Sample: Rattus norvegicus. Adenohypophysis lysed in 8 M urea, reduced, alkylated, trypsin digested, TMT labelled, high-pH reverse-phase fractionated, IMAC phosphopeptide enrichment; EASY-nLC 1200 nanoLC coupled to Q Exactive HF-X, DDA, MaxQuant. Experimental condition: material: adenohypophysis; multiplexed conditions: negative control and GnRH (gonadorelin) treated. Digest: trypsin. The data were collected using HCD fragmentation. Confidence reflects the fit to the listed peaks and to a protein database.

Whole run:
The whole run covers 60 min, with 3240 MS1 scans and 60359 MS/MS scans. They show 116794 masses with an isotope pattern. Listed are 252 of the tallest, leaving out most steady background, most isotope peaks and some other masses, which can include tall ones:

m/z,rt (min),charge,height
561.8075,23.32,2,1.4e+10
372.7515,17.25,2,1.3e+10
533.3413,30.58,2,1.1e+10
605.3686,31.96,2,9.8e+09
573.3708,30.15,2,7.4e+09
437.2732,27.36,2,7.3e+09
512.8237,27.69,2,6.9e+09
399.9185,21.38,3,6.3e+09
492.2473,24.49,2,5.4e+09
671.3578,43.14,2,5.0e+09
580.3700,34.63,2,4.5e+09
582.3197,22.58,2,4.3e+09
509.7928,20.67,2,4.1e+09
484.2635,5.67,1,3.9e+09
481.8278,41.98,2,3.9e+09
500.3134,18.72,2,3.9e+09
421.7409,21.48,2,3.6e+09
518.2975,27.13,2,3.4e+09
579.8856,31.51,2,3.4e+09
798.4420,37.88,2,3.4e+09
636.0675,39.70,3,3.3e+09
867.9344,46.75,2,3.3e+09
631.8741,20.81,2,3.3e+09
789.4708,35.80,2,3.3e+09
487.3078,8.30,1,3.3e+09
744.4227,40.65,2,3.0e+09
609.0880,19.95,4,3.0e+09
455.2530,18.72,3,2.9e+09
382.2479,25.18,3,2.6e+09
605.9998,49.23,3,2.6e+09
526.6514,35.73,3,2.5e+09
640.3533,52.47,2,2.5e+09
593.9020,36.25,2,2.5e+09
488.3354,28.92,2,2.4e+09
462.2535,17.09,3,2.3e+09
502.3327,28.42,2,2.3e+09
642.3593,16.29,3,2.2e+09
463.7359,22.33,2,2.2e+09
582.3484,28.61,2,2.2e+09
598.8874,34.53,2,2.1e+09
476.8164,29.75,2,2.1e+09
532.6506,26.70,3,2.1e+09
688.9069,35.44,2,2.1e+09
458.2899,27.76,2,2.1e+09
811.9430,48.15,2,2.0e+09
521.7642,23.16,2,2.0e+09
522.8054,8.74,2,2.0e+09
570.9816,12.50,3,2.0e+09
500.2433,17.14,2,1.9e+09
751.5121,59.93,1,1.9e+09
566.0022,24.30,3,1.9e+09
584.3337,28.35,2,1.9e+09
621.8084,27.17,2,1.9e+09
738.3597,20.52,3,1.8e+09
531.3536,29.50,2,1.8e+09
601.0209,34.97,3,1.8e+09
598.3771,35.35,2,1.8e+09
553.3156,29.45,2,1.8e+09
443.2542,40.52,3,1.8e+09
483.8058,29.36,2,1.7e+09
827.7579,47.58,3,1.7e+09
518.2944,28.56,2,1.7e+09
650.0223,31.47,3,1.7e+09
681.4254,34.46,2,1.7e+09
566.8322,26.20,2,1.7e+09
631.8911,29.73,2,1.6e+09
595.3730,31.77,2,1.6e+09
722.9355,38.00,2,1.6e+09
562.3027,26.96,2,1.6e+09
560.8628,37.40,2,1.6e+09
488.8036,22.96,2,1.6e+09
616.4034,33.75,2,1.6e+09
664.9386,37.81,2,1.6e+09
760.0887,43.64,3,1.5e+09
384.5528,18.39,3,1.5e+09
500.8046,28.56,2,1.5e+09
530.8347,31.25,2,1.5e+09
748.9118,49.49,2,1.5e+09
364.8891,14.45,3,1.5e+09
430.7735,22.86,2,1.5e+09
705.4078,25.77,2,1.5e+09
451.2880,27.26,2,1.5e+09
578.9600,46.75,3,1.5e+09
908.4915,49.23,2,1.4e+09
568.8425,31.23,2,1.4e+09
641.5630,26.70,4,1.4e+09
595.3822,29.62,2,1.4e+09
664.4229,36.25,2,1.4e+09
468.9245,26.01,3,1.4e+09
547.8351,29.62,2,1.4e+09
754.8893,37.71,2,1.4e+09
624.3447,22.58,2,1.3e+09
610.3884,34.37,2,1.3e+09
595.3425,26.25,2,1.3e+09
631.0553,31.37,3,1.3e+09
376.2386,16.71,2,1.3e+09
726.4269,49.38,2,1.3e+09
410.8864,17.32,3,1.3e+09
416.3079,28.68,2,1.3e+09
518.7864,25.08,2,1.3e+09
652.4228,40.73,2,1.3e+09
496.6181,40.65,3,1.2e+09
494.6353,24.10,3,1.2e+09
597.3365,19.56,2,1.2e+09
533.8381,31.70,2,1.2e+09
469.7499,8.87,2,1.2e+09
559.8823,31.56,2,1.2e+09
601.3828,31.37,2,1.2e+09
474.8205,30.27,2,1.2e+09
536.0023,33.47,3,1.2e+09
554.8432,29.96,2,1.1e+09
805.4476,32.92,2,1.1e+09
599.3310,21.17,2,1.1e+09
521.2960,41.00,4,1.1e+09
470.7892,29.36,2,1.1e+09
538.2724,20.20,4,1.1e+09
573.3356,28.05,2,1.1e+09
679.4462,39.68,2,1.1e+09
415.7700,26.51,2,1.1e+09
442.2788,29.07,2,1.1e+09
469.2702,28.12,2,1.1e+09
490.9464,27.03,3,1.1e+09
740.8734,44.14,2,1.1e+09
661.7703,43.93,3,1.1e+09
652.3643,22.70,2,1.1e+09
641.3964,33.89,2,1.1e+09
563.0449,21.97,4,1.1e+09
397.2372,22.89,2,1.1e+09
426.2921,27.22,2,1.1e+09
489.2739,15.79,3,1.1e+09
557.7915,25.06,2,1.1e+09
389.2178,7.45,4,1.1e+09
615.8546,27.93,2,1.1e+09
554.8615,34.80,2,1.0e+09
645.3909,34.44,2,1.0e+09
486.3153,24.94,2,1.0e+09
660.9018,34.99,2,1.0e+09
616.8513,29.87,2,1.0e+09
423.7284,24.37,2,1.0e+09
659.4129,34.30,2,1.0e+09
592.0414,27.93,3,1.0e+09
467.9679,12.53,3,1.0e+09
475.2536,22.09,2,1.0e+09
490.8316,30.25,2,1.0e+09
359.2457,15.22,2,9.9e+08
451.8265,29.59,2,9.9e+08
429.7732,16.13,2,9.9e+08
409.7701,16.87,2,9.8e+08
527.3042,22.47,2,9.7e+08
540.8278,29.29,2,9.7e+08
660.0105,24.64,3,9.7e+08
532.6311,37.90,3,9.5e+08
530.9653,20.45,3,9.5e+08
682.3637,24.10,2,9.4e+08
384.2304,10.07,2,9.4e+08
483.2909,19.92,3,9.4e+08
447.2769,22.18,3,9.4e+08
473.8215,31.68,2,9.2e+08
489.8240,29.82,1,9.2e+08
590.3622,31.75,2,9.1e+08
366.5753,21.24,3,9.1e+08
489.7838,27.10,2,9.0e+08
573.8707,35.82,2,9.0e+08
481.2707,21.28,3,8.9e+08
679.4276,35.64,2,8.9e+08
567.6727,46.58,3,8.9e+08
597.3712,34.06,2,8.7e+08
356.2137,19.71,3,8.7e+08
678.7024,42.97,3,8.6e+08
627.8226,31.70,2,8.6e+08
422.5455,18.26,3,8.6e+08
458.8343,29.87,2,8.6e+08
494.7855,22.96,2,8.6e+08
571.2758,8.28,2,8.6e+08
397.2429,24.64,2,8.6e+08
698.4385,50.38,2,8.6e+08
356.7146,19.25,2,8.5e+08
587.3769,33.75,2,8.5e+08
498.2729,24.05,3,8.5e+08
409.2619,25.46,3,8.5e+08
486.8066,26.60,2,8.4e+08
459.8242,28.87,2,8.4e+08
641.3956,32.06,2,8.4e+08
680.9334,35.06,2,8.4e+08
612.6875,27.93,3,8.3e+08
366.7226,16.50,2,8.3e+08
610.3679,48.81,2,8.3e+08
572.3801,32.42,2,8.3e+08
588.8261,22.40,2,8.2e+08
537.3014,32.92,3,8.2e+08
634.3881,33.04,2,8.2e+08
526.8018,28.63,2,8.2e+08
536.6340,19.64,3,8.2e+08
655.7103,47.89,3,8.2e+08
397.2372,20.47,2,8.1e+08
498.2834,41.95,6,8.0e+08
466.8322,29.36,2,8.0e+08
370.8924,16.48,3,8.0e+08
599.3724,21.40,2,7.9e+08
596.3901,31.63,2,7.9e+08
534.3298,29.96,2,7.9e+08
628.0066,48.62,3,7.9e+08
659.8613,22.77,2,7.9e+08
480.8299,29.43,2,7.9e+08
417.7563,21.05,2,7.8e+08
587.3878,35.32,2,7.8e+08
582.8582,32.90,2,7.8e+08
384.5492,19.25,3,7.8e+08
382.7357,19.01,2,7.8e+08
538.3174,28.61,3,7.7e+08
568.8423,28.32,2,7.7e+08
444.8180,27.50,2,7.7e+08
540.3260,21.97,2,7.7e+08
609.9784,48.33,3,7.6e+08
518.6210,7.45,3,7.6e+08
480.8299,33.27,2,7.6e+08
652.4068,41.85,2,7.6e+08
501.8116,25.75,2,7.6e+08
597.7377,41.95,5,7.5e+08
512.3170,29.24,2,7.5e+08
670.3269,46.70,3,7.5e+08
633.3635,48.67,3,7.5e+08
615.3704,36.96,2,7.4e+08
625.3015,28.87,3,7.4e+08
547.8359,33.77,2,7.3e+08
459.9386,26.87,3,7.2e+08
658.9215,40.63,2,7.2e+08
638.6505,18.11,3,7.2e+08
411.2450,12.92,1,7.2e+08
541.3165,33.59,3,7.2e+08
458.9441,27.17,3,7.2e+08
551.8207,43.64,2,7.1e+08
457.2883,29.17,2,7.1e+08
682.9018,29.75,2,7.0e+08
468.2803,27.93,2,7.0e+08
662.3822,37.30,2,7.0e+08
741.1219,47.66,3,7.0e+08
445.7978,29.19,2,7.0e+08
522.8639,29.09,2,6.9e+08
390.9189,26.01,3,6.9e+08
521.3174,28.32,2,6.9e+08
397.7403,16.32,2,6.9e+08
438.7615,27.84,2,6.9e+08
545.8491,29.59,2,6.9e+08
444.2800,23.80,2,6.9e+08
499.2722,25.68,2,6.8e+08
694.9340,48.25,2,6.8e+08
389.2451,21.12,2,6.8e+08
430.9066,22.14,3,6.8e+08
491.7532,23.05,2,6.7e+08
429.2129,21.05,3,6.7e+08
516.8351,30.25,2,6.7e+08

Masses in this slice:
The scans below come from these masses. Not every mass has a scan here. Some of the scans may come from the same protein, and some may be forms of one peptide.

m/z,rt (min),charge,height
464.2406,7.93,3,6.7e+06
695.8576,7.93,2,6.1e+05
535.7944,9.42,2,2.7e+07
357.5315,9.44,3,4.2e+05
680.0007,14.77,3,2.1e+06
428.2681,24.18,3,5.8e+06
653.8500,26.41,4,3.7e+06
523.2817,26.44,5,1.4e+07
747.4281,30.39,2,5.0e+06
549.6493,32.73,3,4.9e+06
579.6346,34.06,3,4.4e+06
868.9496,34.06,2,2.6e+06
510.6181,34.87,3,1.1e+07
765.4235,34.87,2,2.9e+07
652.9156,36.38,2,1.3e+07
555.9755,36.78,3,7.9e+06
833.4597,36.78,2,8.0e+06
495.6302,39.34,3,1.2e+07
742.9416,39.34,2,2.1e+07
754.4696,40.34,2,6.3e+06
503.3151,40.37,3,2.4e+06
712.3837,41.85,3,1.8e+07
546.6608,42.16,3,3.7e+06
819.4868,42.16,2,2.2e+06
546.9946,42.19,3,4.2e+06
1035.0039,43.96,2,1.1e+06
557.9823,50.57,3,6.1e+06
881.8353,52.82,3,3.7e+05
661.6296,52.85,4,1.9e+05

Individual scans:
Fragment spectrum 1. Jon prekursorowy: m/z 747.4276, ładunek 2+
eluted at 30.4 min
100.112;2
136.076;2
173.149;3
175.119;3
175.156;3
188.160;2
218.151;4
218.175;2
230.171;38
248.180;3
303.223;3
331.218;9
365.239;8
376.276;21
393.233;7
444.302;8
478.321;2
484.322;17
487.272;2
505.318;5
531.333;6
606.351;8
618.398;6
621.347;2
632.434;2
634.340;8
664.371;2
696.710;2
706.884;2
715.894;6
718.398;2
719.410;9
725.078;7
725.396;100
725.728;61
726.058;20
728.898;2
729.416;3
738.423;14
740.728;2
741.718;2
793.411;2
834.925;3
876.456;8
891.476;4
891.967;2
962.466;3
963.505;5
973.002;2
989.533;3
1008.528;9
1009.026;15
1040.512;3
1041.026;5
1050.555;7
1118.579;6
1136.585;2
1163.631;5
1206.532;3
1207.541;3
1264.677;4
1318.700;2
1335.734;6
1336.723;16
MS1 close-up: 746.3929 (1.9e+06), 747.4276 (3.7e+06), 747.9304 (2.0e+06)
Assignments:
376.28 → y1+ +K(+229.16)
505.32 → y2+ +E
618.40 → y3+ +L
1050.56 → y7+
1163.63 → y8+ +L
331.22 → b1+ +(+229.16)-T
444.30 → b2+ +L
531.33 → b3+ +S
876.46 → b6+ +SEE
989.53 → b7+ +L
1118.58 → b8+ +E
303.22 → a1+
738.42 → parent-H2O++
230.17 → whole tag
Candidate: (+229.16)-TLSSEELEK(+229.16)
Probability: 99%
Protein: Kynurenine formamidase (Afmid, M0RC77)

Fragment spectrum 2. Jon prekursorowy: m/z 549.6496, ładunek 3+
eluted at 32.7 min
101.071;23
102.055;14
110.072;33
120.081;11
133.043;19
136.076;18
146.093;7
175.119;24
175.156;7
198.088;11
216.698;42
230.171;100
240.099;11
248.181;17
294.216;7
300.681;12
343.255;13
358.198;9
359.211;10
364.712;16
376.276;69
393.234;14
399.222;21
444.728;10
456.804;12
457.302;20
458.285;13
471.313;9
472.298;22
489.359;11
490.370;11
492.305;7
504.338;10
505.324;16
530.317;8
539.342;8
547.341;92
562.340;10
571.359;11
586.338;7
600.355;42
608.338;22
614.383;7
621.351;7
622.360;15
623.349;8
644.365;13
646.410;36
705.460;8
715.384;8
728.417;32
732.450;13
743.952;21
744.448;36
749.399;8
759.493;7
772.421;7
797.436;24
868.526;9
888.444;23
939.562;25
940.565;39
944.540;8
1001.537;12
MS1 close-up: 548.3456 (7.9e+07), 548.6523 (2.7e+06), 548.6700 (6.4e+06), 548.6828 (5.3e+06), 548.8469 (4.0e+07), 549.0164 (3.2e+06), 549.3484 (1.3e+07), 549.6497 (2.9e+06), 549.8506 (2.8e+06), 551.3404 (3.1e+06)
Assignments:
376.28 → y1+ +K(+229.16)
547.34 → y3+ +GN
646.41 → y4+ +V
759.49 → y5+ +L
359.21 → b1+ +(+229.16)-E
472.30 → b2+ +I
600.36 → b3+ +Q
728.42 → b4+ +Q
888.44 → b5+ +C(+57.02)
1001.54 → b6+ +L
530.32 → y3-NH3+
101.07 → Imm-Q
102.06 → Imm-E
133.04 → Imm-C(cam)
230.17 → whole tag
Candidate: (+229.16)-EIQQC(+57.02)LVGNK(+229.16)
Probability: 99%
Protein: Sorting nexin 25 (Snx25, A0A8I5ZS17)

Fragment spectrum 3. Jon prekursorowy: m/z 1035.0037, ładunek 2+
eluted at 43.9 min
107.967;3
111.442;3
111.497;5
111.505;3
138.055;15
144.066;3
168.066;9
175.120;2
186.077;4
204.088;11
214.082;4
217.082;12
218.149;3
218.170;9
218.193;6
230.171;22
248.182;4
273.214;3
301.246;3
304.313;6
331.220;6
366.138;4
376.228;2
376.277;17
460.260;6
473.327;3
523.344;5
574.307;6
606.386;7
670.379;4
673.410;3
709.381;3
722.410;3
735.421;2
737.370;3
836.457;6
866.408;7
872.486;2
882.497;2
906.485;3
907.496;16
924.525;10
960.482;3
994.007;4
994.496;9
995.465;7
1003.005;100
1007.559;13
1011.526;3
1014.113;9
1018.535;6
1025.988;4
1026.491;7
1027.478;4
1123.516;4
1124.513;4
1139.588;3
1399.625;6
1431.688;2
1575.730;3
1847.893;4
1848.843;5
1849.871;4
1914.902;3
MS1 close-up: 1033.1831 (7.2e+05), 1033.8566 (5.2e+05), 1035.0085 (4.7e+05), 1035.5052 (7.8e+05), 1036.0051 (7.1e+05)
Assignments:
376.28 → y1+ +K(+229.16)
523.34 → y2+ +F
670.38 → y3+ +M(+15.99)
331.22 → b1+ +(+229.16)-T
460.26 → b2+ +E
574.31 → b3+ +N
737.37 → b4+ +Y
866.41 → b5+ +E
995.47 → b6+ +E
1123.52 → b7+ +Q
1399.63 → b9+ +FE
606.39 → y3-CH4SO+
735.42 → y4-CH4SO+
882.50 → y5-CH4SO+
1003.01 → parent-CH4SO++
1025.99 → parent-H2O++
1026.49 → parent-NH3++
230.17 → whole tag
1124.51 → b7+ iso1
Candidate: (+229.16)-TENYEEQFEM(+15.99)FK(+229.16)
Probability: 99%
Protein: Complement component C9 (C9, Q62930)

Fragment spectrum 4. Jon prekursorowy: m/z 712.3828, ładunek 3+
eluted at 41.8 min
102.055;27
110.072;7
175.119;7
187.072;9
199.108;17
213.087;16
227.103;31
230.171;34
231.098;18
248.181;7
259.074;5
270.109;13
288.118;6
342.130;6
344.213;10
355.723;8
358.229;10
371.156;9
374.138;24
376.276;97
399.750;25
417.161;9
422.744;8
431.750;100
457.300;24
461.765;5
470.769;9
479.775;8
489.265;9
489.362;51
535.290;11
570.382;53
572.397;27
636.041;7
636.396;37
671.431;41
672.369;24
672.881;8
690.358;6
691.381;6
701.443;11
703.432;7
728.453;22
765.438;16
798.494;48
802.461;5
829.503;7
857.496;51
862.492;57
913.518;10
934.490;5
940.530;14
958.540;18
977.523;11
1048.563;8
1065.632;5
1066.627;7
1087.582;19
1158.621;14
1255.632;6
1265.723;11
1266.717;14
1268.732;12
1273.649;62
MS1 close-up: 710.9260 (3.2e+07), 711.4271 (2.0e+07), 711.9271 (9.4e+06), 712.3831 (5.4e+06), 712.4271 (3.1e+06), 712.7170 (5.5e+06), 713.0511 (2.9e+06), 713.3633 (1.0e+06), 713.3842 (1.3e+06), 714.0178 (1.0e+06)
Assignments:
376.28 → y1+ +K(+229.16)
489.36 → y2+ +I
636.40 → y3+ +M(+15.99)
765.44 → y4+ +E
862.49 → y5+ +P
431.75 → y5++
977.52 → y6+ +D
489.27 → y6++
1048.56 → y7+ +A
344.21 → b1+ +(+229.16)-N
457.30 → b2+ +L
570.38 → b3+ +L
671.43 → b4+ +T
728.45 → b5+ +G
857.50 → b6+ +E
958.54 → b7+ +T
1087.58 → b8+ +E
1158.62 → b9+ +A
1273.65 → b10+ +D
572.40 → y3-CH4SO+
701.44 → y4-CH4SO+
798.49 → y5-CH4SO+
399.75 → y5-CH4SO++
422.74 → y5-H2O++
913.52 → y6-CH4SO+
940.53 → b7-H2O+
1255.63 → b10-H2O+
829.50 → a6+
187.07 → int(GE)
199.11 → int(PE-CO)
213.09 → int(DP)
227.10 → int(PE)
231.10 → int(ET)
270.11 → int(TGE-H2O)
288.12 → int(TGE)
342.13 → int(DPE)
374.14 → int(PEM(+15.99))
417.16 → int(GETE)
102.06 → Imm-E
230.17 → whole tag
Candidate: (+229.16)-NLLTGETEADPEM(+15.99)IK(+229.16)
Probability: 99%
Protein: CLPTM1 regulator of GABA type A receptor forward trafficking (Clptm1, A0ABK0M049)

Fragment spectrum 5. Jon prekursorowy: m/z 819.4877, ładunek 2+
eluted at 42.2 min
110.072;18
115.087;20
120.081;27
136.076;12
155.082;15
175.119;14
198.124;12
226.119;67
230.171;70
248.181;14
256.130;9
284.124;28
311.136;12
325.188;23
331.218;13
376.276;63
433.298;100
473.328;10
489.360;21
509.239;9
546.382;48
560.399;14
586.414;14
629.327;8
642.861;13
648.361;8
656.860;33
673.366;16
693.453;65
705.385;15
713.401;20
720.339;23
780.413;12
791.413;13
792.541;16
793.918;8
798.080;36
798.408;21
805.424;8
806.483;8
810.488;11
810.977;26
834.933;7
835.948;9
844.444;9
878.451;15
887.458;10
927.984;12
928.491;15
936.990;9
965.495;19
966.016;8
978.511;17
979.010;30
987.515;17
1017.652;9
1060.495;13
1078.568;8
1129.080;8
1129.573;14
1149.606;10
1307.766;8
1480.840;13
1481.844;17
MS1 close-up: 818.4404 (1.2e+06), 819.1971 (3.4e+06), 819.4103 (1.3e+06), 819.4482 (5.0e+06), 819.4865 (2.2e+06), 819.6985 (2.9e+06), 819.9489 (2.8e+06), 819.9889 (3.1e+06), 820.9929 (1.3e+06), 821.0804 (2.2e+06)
Assignments:
376.28 → y1+ +K(+229.16)
489.36 → y2+ +L
560.40 → y3+ +A
1307.77 → y10+
331.22 → b1+ +(+229.16)-T
780.41 → b5+
965.50 → b7+ +AN
1078.57 → b8+ +L
1149.61 → b9+ +A
648.36 → b4-H2O+
810.49 → parent-H2O++
810.98 → parent-NH3++
120.08 → Imm-F
230.17 → whole tag
Candidate: (+229.16)-TTSFNANLALK(+229.16)
Probability: 99%
Protein: Complement component C9 (C9, Q62930)

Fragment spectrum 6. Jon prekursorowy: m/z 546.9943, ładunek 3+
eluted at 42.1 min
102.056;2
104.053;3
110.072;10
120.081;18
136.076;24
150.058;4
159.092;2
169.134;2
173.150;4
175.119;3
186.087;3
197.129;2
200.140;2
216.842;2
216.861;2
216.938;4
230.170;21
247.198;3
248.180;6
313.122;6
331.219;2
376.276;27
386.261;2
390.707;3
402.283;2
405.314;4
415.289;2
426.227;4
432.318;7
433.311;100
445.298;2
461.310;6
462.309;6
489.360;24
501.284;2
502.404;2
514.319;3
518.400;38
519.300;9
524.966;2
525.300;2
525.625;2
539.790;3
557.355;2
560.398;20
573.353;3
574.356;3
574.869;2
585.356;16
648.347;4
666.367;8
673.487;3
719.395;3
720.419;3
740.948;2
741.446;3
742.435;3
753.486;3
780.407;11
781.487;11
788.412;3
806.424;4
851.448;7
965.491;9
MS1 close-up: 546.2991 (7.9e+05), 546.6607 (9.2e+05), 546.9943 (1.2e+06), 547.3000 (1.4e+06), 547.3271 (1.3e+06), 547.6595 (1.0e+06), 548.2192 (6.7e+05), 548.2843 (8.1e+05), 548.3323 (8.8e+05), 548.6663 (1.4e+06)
Assignments:
376.28 → y1+ +K(+229.16)
489.36 → y2+ +L
560.40 → y3+ +A
673.49 → y4+ +L
331.22 → b1+ +(+229.16)-T
519.30 → b3+ +TS
666.37 → b4+ +F
780.41 → b5+ +N
851.45 → b6+ +A
965.49 → b7+ +N
501.28 → b3-H2O+
120.08 → Imm-F
230.17 → whole tag
Candidate: (+229.16)-TTSFNANLALK(+229.16) isolated at M+1
Probability: 99%
Protein: Complement component C9 (C9, Q62930)

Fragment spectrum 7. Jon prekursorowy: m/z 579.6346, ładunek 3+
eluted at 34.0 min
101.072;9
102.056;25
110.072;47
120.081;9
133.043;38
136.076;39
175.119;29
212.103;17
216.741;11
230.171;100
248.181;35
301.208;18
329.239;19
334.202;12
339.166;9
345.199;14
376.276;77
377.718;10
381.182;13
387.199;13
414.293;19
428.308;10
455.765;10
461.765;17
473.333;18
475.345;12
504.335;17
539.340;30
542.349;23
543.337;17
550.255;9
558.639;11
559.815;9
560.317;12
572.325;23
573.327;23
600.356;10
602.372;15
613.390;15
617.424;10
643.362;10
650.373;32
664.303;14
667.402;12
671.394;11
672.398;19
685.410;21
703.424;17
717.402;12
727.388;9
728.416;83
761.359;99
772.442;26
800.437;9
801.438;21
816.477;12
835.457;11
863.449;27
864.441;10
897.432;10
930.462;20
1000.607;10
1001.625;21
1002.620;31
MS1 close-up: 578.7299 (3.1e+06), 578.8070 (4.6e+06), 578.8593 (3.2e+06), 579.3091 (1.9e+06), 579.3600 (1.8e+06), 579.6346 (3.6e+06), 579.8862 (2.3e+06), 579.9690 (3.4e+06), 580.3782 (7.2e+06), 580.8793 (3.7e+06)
Assignments:
175.12 → y1+ +R
387.20 → y3+ +PD
550.26 → y4+ +Y
664.30 → y5+ +N
761.36 → y6+ +P
381.18 → y6++
301.21 → b1+ +(+229.16)-A
414.29 → b2+ +I
602.37 → b4+ +ST
703.42 → b5+ +T
863.45 → b6+ +C(+57.02)
685.41 → b5-H2O+
473.33 → a3+
835.46 → a6+
133.04 → Imm-C(cam)
136.08 → Imm-Y
230.17 → whole tag
Candidate: (+229.16)-AISTTC(+57.02)IPNYPDR
Probability: 99%
Protein: Phosducin-like protein 3 (Pdcl3, Q4KLJ8)

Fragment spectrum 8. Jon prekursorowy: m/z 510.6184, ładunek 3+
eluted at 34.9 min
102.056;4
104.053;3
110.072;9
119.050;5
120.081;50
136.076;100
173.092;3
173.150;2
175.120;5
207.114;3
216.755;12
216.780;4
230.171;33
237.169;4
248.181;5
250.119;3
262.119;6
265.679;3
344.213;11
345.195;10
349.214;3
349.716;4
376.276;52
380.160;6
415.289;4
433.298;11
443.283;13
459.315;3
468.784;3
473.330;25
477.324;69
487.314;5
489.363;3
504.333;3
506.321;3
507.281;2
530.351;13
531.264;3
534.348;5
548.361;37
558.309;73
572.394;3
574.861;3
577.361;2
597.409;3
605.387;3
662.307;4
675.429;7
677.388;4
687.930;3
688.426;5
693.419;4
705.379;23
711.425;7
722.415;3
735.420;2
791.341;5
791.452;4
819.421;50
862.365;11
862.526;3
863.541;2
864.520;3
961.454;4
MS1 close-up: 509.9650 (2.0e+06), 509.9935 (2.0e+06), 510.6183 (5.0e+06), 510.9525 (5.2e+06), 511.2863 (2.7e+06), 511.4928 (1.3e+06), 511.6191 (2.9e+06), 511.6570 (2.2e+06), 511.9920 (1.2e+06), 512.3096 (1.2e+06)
Assignments:
376.28 → y1+ +K(+229.16)
477.32 → y2+ +T
548.36 → y3+ +A
711.43 → y4+ +Y
344.21 → b1+ +(+229.16)-N
443.28 → b2+ +V
558.31 → b3+ +D
705.38 → b4+ +F
819.42 → b5+ +N
459.32 → y2-H2O+
530.35 → y3-H2O+
265.68 → y3-H2O++
693.42 → y4-H2O+
415.29 → a2+
173.09 → int(AT)
262.12 → int(FN)
120.08 → Imm-F
136.08 → Imm-Y
230.17 → whole tag
Candidate: (+229.16)-NVDFNYATK(+229.16)
Probability: 99%
Protein: Ataxin 2-like (Atxn2l, A0A0G2JYE0)

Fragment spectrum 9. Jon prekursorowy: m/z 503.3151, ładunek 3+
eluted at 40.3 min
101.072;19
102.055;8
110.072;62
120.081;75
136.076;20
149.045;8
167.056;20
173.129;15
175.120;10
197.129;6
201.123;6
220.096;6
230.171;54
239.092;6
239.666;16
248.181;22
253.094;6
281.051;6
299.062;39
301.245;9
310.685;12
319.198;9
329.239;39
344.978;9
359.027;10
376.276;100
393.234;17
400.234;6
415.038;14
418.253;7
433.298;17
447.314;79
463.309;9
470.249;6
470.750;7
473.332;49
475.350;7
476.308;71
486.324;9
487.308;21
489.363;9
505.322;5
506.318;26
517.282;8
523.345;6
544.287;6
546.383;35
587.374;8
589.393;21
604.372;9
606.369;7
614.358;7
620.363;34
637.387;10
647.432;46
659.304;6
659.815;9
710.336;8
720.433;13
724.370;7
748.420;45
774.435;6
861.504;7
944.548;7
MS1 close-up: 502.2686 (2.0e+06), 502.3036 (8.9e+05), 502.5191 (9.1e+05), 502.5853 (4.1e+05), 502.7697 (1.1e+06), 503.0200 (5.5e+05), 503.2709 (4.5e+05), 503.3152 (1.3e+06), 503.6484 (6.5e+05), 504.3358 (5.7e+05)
Assignments:
376.28 → y1+ +K(+229.16)
447.31 → y2+ +A
546.38 → y3+ +V
647.43 → y4+ +T
393.23 → b1+ +(+229.16)-Y
506.32 → b2+ +I
620.36 → b3+ +N
748.42 → b4+ +Q
861.50 → b5+ +L
944.55 → b6-H2O+
101.07 → Imm-Q
136.08 → Imm-Y
230.17 → whole tag
Candidate: (+229.16)-YINQLTVAK(+229.16)
Probability: 99%
Protein: Sorting nexin 25 (Snx25, A0A8I5ZS17)

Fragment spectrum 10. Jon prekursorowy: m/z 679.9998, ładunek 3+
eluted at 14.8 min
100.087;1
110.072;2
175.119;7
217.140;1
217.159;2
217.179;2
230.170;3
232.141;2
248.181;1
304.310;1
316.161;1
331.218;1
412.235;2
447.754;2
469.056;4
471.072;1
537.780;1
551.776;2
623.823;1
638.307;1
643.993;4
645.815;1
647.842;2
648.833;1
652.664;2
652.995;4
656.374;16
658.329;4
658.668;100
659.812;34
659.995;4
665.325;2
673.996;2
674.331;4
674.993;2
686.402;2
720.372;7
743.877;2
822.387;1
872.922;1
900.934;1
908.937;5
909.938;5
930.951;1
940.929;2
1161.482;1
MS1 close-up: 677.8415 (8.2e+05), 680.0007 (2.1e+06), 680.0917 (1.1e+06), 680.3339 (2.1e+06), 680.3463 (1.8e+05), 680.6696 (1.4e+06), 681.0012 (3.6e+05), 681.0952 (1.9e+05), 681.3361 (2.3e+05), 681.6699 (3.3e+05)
Assignments:
175.12 → y1+ +R
720.37 → y6+
331.22 → b1+ +(+229.16)-T
686.40 → b4+ +VQQ
412.24 → b5++ +H
447.75 → b6++ +A
551.78 → b8++ +GE(+21.98)
659.81 → b10++ +TD
656.37 → y6-CH4SO+
658.67 → parent-CH4SO+++
674.00 → parent-H2O+++
110.07 → Imm-H
230.17 → whole tag
674.33 → parent-H2O+++ iso1
Candidate: (+229.16)-TVQQHAGETDPVTTM(+15.99)R with a sodium ion in place of a proton (+21.982 Da) (unlocalised)
Probability: 35%
Other possibilities: (+229.16)-TVQQHAGETDP(+15.99)VTTMR with a sodium ion in place of a proton (+21.982 Da) (unlocalised) [5%]; something else [60%]
Positional isomers that this scan does not fully resolve.
Protein: Hydroxyacylglutathione hydrolase, mitochondrial (Hagh, O35952), if the peptide is right

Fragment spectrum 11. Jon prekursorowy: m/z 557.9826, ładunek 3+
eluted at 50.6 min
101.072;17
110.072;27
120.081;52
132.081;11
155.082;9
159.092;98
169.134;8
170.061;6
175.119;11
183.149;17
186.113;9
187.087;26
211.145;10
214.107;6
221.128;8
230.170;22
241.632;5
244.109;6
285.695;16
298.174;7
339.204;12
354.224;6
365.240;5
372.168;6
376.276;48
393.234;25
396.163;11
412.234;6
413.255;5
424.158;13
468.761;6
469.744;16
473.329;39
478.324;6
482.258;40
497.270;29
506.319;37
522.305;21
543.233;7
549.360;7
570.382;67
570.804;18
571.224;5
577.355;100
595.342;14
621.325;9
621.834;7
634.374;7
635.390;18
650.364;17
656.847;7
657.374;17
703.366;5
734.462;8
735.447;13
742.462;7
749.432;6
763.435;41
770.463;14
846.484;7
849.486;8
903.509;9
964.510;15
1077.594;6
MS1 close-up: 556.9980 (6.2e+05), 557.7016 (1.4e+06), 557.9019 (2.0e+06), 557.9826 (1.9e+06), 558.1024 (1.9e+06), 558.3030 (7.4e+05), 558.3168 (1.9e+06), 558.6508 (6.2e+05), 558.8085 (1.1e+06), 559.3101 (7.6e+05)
Assignments:
175.12 → y1+ +R
522.31 → y4+ +SFI
635.39 → y5+ +I
734.46 → y6+ +V
849.49 → y7+ +D
964.51 → y8+ +D
1077.59 → y9+ +I
482.26 → b2+ +(+229.16)-DH
241.63 → b2++
595.34 → b3+ +I
298.17 → b3++
412.23 → b5++ +ID
469.74 → b6++ +D
110.07 → Imm-H
120.08 → Imm-F
230.17 → whole tag
Candidate: (+229.16)-DHIIDDVISFIR
Probability: 99%
Protein: Complement component C9 (C9, Q62930)

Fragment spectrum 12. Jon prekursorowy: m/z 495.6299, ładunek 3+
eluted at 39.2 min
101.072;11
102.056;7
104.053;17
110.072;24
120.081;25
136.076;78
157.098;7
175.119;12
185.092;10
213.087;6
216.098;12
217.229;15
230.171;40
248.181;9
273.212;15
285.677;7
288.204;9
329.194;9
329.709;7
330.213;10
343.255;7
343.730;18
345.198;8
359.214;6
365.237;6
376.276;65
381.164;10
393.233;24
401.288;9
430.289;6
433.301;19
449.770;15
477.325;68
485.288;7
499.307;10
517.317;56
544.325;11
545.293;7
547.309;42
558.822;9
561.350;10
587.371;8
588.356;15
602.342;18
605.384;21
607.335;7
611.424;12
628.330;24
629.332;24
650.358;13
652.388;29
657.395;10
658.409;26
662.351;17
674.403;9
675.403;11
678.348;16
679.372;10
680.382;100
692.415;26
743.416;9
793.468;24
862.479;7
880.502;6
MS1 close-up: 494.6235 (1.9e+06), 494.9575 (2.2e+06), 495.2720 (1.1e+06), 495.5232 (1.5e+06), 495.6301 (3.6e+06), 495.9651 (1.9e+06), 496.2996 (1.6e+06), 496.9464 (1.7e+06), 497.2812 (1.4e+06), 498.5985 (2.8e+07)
Assignments:
376.28 → y1+ +K(+229.16)
477.33 → y2+ +T
605.38 → y3+ +Q
692.42 → y4+ +S
343.26 → b1+ +(+229.16)-L
430.29 → b2+ +S
517.32 → b3+ +S
680.38 → b4+ +Y
793.47 → b5+ +L
880.50 → b6+ +S
587.37 → y3-H2O+
588.36 → y3-NH3+
674.40 → y4-H2O+
499.31 → b3-H2O+
862.48 → b6-H2O+
652.39 → a4+
216.10 → int(SQ)
101.07 → Imm-Q
136.08 → Imm-Y
230.17 → whole tag
Candidate: (+229.16)-LSSYLSQTK(+229.16)
Probability: 99%
Protein: Complement component C9 (C9, Q62930)

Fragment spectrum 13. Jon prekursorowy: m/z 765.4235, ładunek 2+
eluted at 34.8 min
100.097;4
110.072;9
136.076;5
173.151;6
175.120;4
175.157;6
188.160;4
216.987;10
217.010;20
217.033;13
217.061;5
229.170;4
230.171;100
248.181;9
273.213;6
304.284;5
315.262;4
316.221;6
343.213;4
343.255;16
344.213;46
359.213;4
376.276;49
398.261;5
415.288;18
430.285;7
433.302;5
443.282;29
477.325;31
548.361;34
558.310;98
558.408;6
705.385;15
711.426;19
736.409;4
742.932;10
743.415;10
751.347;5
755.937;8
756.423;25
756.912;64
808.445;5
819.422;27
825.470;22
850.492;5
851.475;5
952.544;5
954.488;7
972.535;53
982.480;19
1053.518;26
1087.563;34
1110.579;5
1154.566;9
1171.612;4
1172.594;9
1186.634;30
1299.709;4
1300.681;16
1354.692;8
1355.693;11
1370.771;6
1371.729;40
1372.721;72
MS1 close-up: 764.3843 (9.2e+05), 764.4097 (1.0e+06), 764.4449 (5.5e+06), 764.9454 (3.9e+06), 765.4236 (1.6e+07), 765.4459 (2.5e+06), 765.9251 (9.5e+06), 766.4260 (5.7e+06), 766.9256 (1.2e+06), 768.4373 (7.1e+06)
Same neutral mass as scan 8, in a different charge state and at about the same time. Shared peaks include scan 8's b2+, b3+, b4+, b5+, y1+, y2+, y3+ and y4+.
Assignments:
376.28 → y1+ +K(+229.16)
477.33 → y2+ +T
548.36 → y3+ +A
711.43 → y4+ +Y
825.47 → y5+ +N
972.54 → y6+ +F
1087.56 → y7+ +D
1186.63 → y8+ +V
344.21 → b1+ +(+229.16)-N
443.28 → b2+ +V
558.31 → b3+ +D
705.39 → b4+ +F
819.42 → b5+ +N
982.48 → b6+ +Y
1053.52 → b7+ +A
1154.57 → b8+ +T
808.45 → y5-NH3+
316.22 → a1+
415.29 → a2+
954.49 → a6+
756.42 → parent-H2O++
756.91 → parent-NH3++
136.08 → Imm-Y
230.17 → whole tag
Candidate: (+229.16)-NVDFNYATK(+229.16)
Probability: 99%
Protein: Ataxin 2-like (Atxn2l, A0A0G2JYE0)

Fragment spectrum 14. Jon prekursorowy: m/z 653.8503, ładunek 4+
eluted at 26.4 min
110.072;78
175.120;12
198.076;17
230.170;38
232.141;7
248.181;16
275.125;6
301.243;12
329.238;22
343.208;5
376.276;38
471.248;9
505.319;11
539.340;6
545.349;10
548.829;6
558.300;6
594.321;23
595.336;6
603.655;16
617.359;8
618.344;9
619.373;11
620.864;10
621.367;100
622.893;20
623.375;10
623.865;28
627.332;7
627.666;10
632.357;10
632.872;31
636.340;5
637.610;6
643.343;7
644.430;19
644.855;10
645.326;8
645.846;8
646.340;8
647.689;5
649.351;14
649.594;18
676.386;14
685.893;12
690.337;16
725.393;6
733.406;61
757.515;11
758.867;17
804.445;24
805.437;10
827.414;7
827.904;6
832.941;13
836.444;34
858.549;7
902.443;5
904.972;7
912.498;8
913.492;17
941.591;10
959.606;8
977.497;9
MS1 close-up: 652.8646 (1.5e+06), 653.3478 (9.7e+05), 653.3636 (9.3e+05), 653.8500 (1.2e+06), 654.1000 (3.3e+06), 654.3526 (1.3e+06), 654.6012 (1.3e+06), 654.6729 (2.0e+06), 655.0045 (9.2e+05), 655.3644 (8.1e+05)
Assignments:
376.28 → y1+ +K(+229.16)
505.32 → y2+ +E
619.37 → y3+ +N
676.39 → y4+ +G
733.41 → y5+ +G
804.45 → y6+ +A
471.25 → y7++ +H
690.34 → y10++ +HWD
758.87 → y11++ +H
545.35 → b3+ +(+229.16)-LTT
644.43 → b4+ +V
757.52 → b5+ +L
858.55 → b6+ +T
959.61 → b7+ +T
548.83 → b8++ +H
617.36 → b9++ +H
685.89 → b10++ +H
836.44 → b12++ +WD
904.97 → b13++ +H
603.66 → b13+++
627.33 → b14+++ +A
646.34 → b15+++ +G
941.59 → b7-H2O+
649.35 → parent-H2O++++
649.59 → parent-NH3++++
275.13 → int(HH)
110.07 → Imm-H
230.17 → whole tag
627.67 → b14+++ iso1
Candidate: (+229.16)-LTTVLTTHHHWDHAGGNEK(+229.16)
Probability: 99%
Protein: Hydroxyacylglutathione hydrolase, mitochondrial (Hagh, O35952)

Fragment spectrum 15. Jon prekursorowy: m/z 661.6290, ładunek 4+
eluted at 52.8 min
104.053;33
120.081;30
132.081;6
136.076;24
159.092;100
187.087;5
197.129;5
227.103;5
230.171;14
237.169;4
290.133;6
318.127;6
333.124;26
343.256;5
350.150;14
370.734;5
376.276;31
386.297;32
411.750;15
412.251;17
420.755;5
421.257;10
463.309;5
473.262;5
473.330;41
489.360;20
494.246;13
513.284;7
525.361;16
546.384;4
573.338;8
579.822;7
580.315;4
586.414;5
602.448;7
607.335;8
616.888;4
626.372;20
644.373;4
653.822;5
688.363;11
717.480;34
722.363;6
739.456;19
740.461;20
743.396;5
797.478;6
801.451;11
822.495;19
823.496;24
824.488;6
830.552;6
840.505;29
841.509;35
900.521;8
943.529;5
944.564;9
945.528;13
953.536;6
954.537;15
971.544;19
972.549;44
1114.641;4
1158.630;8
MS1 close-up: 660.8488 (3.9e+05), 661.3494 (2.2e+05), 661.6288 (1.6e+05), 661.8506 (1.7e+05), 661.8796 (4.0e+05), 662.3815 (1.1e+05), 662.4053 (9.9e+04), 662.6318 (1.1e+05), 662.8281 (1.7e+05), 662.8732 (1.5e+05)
Assignments:
376.28 → y1+ +K(+229.16)
473.33 → y2+ +P
237.17 → y2++
586.41 → y3+ +L
343.26 → b1+ +(+229.16)-L
688.36 → b4+ +GC(+57.02)Q
801.45 → b5+ +I
900.52 → b6+ +V
1114.64 → b8+ +LT
120.08 → Imm-F
230.17 → whole tag
Candidate: (+229.16)-LGC(+57.02)QIVLTPELEGAEFALPK(+229.16)
Probability: 90%
Protein: Ferredoxin-2, mitochondrial (Fdx2, A6JNN6)

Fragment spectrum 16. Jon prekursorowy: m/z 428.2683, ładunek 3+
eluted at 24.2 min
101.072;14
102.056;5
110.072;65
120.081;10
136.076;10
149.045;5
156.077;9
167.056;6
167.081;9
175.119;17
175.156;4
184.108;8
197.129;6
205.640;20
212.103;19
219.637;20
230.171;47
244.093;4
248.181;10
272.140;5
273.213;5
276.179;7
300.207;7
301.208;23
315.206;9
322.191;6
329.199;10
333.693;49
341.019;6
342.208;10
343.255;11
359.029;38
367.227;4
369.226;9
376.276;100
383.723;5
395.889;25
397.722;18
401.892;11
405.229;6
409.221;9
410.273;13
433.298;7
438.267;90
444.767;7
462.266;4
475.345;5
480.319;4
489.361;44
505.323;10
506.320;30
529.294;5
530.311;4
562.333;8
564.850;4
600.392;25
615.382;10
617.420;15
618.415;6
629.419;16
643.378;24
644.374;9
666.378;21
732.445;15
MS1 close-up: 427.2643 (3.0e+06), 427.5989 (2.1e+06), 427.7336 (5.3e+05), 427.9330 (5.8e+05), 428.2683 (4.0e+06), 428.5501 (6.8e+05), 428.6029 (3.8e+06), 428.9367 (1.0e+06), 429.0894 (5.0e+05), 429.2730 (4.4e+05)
Assignments:
376.28 → y1+ +K(+229.16)
489.36 → y2+ +L
617.42 → y3+ +Q
732.45 → y4+ +D
301.21 → b1+ +(+229.16)-A
438.27 → b2+ +H
219.64 → b2++
276.18 → b3++ +L
666.38 → b4+ +D
333.69 → b4++
397.72 → b5++ +Q
600.39 → y3-NH3+
273.21 → a1+
410.27 → a2+
244.09 → int(DQ)
101.07 → Imm-Q
110.07 → Imm-H
230.17 → whole tag
Candidate: (+229.16)-AHLDQLK(+229.16)
Probability: 99%
Protein: Sorting nexin 25 (Snx25, A0A8I5ZS17)

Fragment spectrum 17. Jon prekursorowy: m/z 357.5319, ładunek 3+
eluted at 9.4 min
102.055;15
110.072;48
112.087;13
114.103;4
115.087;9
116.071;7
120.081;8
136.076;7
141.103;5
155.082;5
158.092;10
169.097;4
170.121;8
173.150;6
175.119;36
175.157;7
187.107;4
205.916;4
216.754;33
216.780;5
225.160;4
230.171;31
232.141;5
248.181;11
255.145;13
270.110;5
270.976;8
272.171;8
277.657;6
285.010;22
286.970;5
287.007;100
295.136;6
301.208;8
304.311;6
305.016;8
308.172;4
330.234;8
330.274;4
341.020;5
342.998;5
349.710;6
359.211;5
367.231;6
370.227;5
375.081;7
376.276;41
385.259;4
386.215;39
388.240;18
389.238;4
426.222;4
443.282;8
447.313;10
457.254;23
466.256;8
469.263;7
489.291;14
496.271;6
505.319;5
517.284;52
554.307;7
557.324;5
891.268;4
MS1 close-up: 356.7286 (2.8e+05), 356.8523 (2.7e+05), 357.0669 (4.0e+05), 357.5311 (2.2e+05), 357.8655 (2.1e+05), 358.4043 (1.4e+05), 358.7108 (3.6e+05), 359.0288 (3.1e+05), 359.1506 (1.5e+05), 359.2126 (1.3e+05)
Assignments:
175.12 → y1+ +R
272.17 → y2+ +P
386.22 → y4+ +GG
457.25 → y5+ +A
554.31 → y6+ +P
277.66 → y6++
301.21 → b1+ +(+229.16)-A
388.24 → b2+ +S
517.28 → b3+ +E
158.09 → y1-NH3+
255.15 → y2-NH3+
370.23 → b2-H2O+
489.29 → a3+
102.06 → Imm-E
112.09 → Imm-R-NH3
230.17 → whole tag
Candidate: (+229.16)-ASEPAGGPR
Probability: 99%
Protein: Ataxin 2-like (Atxn2l, A0A0G2JYE0)

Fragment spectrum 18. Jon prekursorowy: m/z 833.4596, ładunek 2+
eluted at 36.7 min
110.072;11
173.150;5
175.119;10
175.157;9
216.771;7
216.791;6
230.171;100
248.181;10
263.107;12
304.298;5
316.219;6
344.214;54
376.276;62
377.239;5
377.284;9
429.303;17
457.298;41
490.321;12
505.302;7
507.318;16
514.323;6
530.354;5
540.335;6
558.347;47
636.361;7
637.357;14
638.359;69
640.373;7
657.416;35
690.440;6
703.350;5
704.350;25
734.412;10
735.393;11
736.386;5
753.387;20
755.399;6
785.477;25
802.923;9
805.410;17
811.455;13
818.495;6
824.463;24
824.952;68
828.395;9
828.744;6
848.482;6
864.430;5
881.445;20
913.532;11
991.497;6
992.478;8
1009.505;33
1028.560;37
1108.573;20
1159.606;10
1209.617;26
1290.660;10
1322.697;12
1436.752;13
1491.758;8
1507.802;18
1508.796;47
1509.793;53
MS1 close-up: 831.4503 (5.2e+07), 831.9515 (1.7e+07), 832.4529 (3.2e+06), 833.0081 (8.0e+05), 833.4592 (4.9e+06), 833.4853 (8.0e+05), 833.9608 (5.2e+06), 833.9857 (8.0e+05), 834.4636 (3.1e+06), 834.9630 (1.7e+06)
Assignments:
376.28 → y1+ +K(+229.16)
507.32 → y2+ +M
638.36 → y3+ +M
753.39 → y4+ +D
881.45 → y5+ +Q
1009.51 → y6+ +Q
1108.57 → y7+ +V
1209.62 → y8+ +T
1322.70 → y9+ +L
344.21 → b1+ +(+229.16)-N
457.30 → b2+ +L
558.35 → b3+ +T
657.42 → b4+ +V
785.48 → b5+ +Q
913.53 → b6+ +Q
1028.56 → b7+ +D
1159.61 → b8+ +M
991.50 → y6-H2O+
992.48 → y6-NH3+
540.34 → b3-H2O+
316.22 → a1+
429.30 → a2+
530.35 → a3+
824.46 → parent-H2O++
824.95 → parent-NH3++
230.17 → whole tag
Candidate: (+229.16)-NLTVQQDMMK(+229.16)
Probability: 99%
Protein: Hydroxyacylglutathione hydrolase, mitochondrial (Hagh, O35952)

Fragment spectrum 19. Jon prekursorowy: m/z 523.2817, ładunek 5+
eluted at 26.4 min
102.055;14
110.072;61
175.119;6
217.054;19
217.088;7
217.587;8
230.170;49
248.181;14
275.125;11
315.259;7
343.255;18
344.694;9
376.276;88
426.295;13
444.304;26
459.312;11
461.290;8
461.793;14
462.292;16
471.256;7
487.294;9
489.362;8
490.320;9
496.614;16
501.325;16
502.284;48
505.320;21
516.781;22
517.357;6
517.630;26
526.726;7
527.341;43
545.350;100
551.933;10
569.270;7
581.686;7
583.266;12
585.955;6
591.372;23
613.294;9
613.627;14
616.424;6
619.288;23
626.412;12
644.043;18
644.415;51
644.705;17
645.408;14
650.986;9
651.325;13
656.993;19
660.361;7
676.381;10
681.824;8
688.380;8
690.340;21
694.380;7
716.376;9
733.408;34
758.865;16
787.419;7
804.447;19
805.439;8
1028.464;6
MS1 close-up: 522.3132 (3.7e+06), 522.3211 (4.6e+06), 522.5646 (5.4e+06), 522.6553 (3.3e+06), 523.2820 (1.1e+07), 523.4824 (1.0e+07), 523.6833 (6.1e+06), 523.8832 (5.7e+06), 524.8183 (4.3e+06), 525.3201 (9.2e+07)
Same neutral mass as scan 14, in a different charge state and at about the same time. The peaks in common include that scan's y1+, y2+, y4+, y5+, y6+, y7++, y10++ and y11++.
Assignments:
376.28 → y1+ +K(+229.16)
505.32 → y2+ +E
676.38 → y4+ +GN
733.41 → y5+ +G
804.45 → y6+ +A
471.26 → y7++ +H
690.34 → y10++ +HWD
758.87 → y11++ +H
551.93 → y12+++ +H
619.29 → y14+++ +TT
656.99 → y15+++ +L
343.26 → b1+ +(+229.16)-L
444.30 → b2+ +T
545.35 → b3+ +T
644.42 → b4+ +V
716.38 → y5-NH3+
787.42 → y6-NH3+
613.29 → y9-NH3++
681.82 → y10-NH3++
426.30 → b2-H2O+
527.34 → b3-H2O+
626.41 → b4-H2O+
315.26 → a1+
517.36 → a3+
616.42 → a4+
275.13 → int(HH)
102.06 → Imm-E
110.07 → Imm-H
230.17 → whole tag
Candidate: (+229.16)-LTTVLTTHHHWDHAGGNEK(+229.16)
Probability: 99%
Protein: Hydroxyacylglutathione hydrolase, mitochondrial (Hagh, O35952)

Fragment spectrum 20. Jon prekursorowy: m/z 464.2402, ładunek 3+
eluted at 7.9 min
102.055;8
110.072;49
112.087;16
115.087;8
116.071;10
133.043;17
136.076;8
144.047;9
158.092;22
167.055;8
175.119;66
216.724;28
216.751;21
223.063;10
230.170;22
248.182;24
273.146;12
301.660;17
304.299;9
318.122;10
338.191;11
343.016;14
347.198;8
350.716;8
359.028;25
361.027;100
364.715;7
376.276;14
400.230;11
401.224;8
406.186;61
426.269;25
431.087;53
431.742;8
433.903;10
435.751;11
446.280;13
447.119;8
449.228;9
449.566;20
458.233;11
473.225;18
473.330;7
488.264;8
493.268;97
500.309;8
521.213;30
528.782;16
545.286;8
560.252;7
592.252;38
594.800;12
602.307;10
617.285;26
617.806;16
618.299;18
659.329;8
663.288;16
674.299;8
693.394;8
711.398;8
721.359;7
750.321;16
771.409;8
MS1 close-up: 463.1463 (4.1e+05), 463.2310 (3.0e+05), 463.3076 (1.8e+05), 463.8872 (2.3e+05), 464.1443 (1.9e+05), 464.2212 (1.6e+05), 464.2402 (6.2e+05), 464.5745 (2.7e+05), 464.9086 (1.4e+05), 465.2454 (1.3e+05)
Assignments:
175.12 → y1+ +R
406.19 → y3+ +AC(+57.02)
521.21 → y4+ +D
592.25 → y5+ +A
663.29 → y6+ +A
750.32 → y7+ +S
364.72 → b5++
400.23 → b6++ +A
435.75 → b7++ +A
493.27 → b8++ +D
528.78 → b9++ +A
158.09 → y1-NH3+
318.12 → y2-NH3+
426.27 → b2-NH3+
711.40 → b5-NH3+
458.23 → parent-H2O+++
112.09 → Imm-R-NH3
133.04 → Imm-C(cam)
230.17 → whole tag
Candidate: (+229.16)-RGPTSAADAC(+57.02)R
Probability: 99%
Protein: Sorting nexin 25 (Snx25, A0A8I5ZS17)

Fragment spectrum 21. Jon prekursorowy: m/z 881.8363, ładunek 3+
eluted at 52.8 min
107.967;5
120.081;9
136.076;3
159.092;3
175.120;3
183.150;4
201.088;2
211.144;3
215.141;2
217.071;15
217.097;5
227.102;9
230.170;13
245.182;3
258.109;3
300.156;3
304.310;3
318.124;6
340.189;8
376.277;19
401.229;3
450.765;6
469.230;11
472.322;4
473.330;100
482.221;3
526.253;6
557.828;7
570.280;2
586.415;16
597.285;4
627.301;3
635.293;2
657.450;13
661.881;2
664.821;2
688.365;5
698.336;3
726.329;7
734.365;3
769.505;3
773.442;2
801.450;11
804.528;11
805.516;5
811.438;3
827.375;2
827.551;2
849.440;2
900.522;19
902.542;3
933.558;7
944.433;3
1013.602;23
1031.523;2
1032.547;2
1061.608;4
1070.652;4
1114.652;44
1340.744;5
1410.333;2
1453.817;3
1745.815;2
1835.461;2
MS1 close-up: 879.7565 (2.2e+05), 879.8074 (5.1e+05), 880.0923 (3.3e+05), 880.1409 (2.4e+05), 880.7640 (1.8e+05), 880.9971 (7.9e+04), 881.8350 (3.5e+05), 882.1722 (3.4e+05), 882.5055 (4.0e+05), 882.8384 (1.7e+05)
Same neutral mass as scan 15, at another charge and at about the same time. Shared peaks include scan 15's b4+, b5+, b6+, b8+, y1+, y2+ and y3+.
Assignments:
376.28 → y1+ +K(+229.16)
473.33 → y2+ +P
586.42 → y3+ +L
657.45 → y4+ +A
804.53 → y5+ +F
933.56 → y6+ +E
1061.61 → y8+ +GA
688.37 → b4+
801.45 → b5+ +I
900.52 → b6+ +V
1013.60 → b7+ +L
1114.65 → b8+ +T
1340.74 → b10+ +PE
1453.82 → b11+ +L
183.15 → int(LP-CO)
201.09 → int(AE)
211.14 → int(LP)
215.14 → int(LT)
227.10 → int(PE)
258.11 → int(EGA)
300.16 → int(LEG)
340.19 → int(PEL)
469.23 → int(PELE)
526.25 → int(PELEG)
597.29 → int(PELEGA)
120.08 → Imm-F
230.17 → whole tag
Candidate: (+229.16)-LGC(+57.02)QIVLTPELEGAEFALPK(+229.16)
Probability: 99%
Protein: Ferredoxin-2, mitochondrial (Fdx2, A6JNN6)

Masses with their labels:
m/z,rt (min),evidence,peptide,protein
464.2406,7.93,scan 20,(+229.16)-RGPTSAADAC(+57.02)R,Snx25
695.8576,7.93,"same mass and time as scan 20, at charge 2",(+229.16)-RGPTSAADAC(+57.02)R,Snx25
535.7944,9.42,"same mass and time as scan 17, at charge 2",(+229.16)-ASEPAGGPR,Atxn2l
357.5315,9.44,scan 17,(+229.16)-ASEPAGGPR,Atxn2l
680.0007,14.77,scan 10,(+229.16)-TVQQHAGETDPVTTM(+15.99)R + a sodium ion in place of a proton (+21.982 Da) (site open) (only a guess),"Hagh, if the peptide is right"
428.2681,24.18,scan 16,(+229.16)-AHLDQLK(+229.16),Snx25
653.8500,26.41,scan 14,(+229.16)-LTTVLTTHHHWDHAGGNEK(+229.16),Hagh
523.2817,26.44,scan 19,(+229.16)-LTTVLTTHHHWDHAGGNEK(+229.16),Hagh
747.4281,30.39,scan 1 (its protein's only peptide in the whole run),(+229.16)-TLSSEELEK(+229.16),Afmid (rests on one peptide)
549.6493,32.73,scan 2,(+229.16)-EIQQC(+57.02)LVGNK(+229.16),Snx25
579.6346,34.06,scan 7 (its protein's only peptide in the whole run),(+229.16)-AISTTC(+57.02)IPNYPDR,Pdcl3 (rests on one peptide)
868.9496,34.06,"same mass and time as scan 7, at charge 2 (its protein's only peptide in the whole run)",(+229.16)-AISTTC(+57.02)IPNYPDR,Pdcl3 (rests on one peptide)
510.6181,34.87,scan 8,(+229.16)-NVDFNYATK(+229.16),Atxn2l
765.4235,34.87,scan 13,(+229.16)-NVDFNYATK(+229.16),Atxn2l
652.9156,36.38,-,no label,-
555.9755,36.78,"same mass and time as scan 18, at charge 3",(+229.16)-NLTVQQDMMK(+229.16),Hagh
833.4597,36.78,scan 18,(+229.16)-NLTVQQDMMK(+229.16),Hagh
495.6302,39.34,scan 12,(+229.16)-LSSYLSQTK(+229.16),C9
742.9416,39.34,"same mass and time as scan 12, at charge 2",(+229.16)-LSSYLSQTK(+229.16),C9
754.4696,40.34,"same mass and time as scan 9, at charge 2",(+229.16)-YINQLTVAK(+229.16),Snx25
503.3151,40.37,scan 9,(+229.16)-YINQLTVAK(+229.16),Snx25
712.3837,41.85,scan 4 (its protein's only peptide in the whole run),(+229.16)-NLLTGETEADPEM(+15.99)IK(+229.16),Clptm1 (rests on one peptide)
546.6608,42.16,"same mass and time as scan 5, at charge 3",(+229.16)-TTSFNANLALK(+229.16),C9
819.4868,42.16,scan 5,(+229.16)-TTSFNANLALK(+229.16),C9
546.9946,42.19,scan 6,(+229.16)-TTSFNANLALK(+229.16) isolated at M+1,C9
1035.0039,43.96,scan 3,(+229.16)-TENYEEQFEM(+15.99)FK(+229.16),C9
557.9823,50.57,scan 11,(+229.16)-DHIIDDVISFIR,C9
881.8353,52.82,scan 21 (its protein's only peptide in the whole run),(+229.16)-LGC(+57.02)QIVLTPELEGAEFALPK(+229.16),Fdx2 (rests on one peptide)
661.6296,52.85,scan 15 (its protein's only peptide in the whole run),(+229.16)-LGC(+57.02)QIVLTPELEGAEFALPK(+229.16),Fdx2 (rests on one peptide)

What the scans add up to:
- Scans 2, 9, 16 and 20: 4 peptides of Sorting nexin 25 (Snx25, A0A8I5ZS17). These scans cover residues 13-23, 389-397, 504-513 and 976-982 of its 986 residues.
- Scans 3, 5, 6, 11 and 12: 4 peptides of Complement component C9 (C9, Q62930). These scans cover residues 212-223, 230-240, 285-293 and 427-438 of its 554 residues.
- Scans 8, 13 and 17: 2 peptides of Ataxin 2-like (Atxn2l, A0A0G2JYE0). These scans cover residues 165-173 and 195-203 of its 1096 residues.
- Scans 14, 18 and 19: 2 peptides of Hydroxyacylglutathione hydrolase, mitochondrial (Hagh, O35952). These scans cover residues 42-51 and 96-114 of its 309 residues. Scan 10 may belong here too.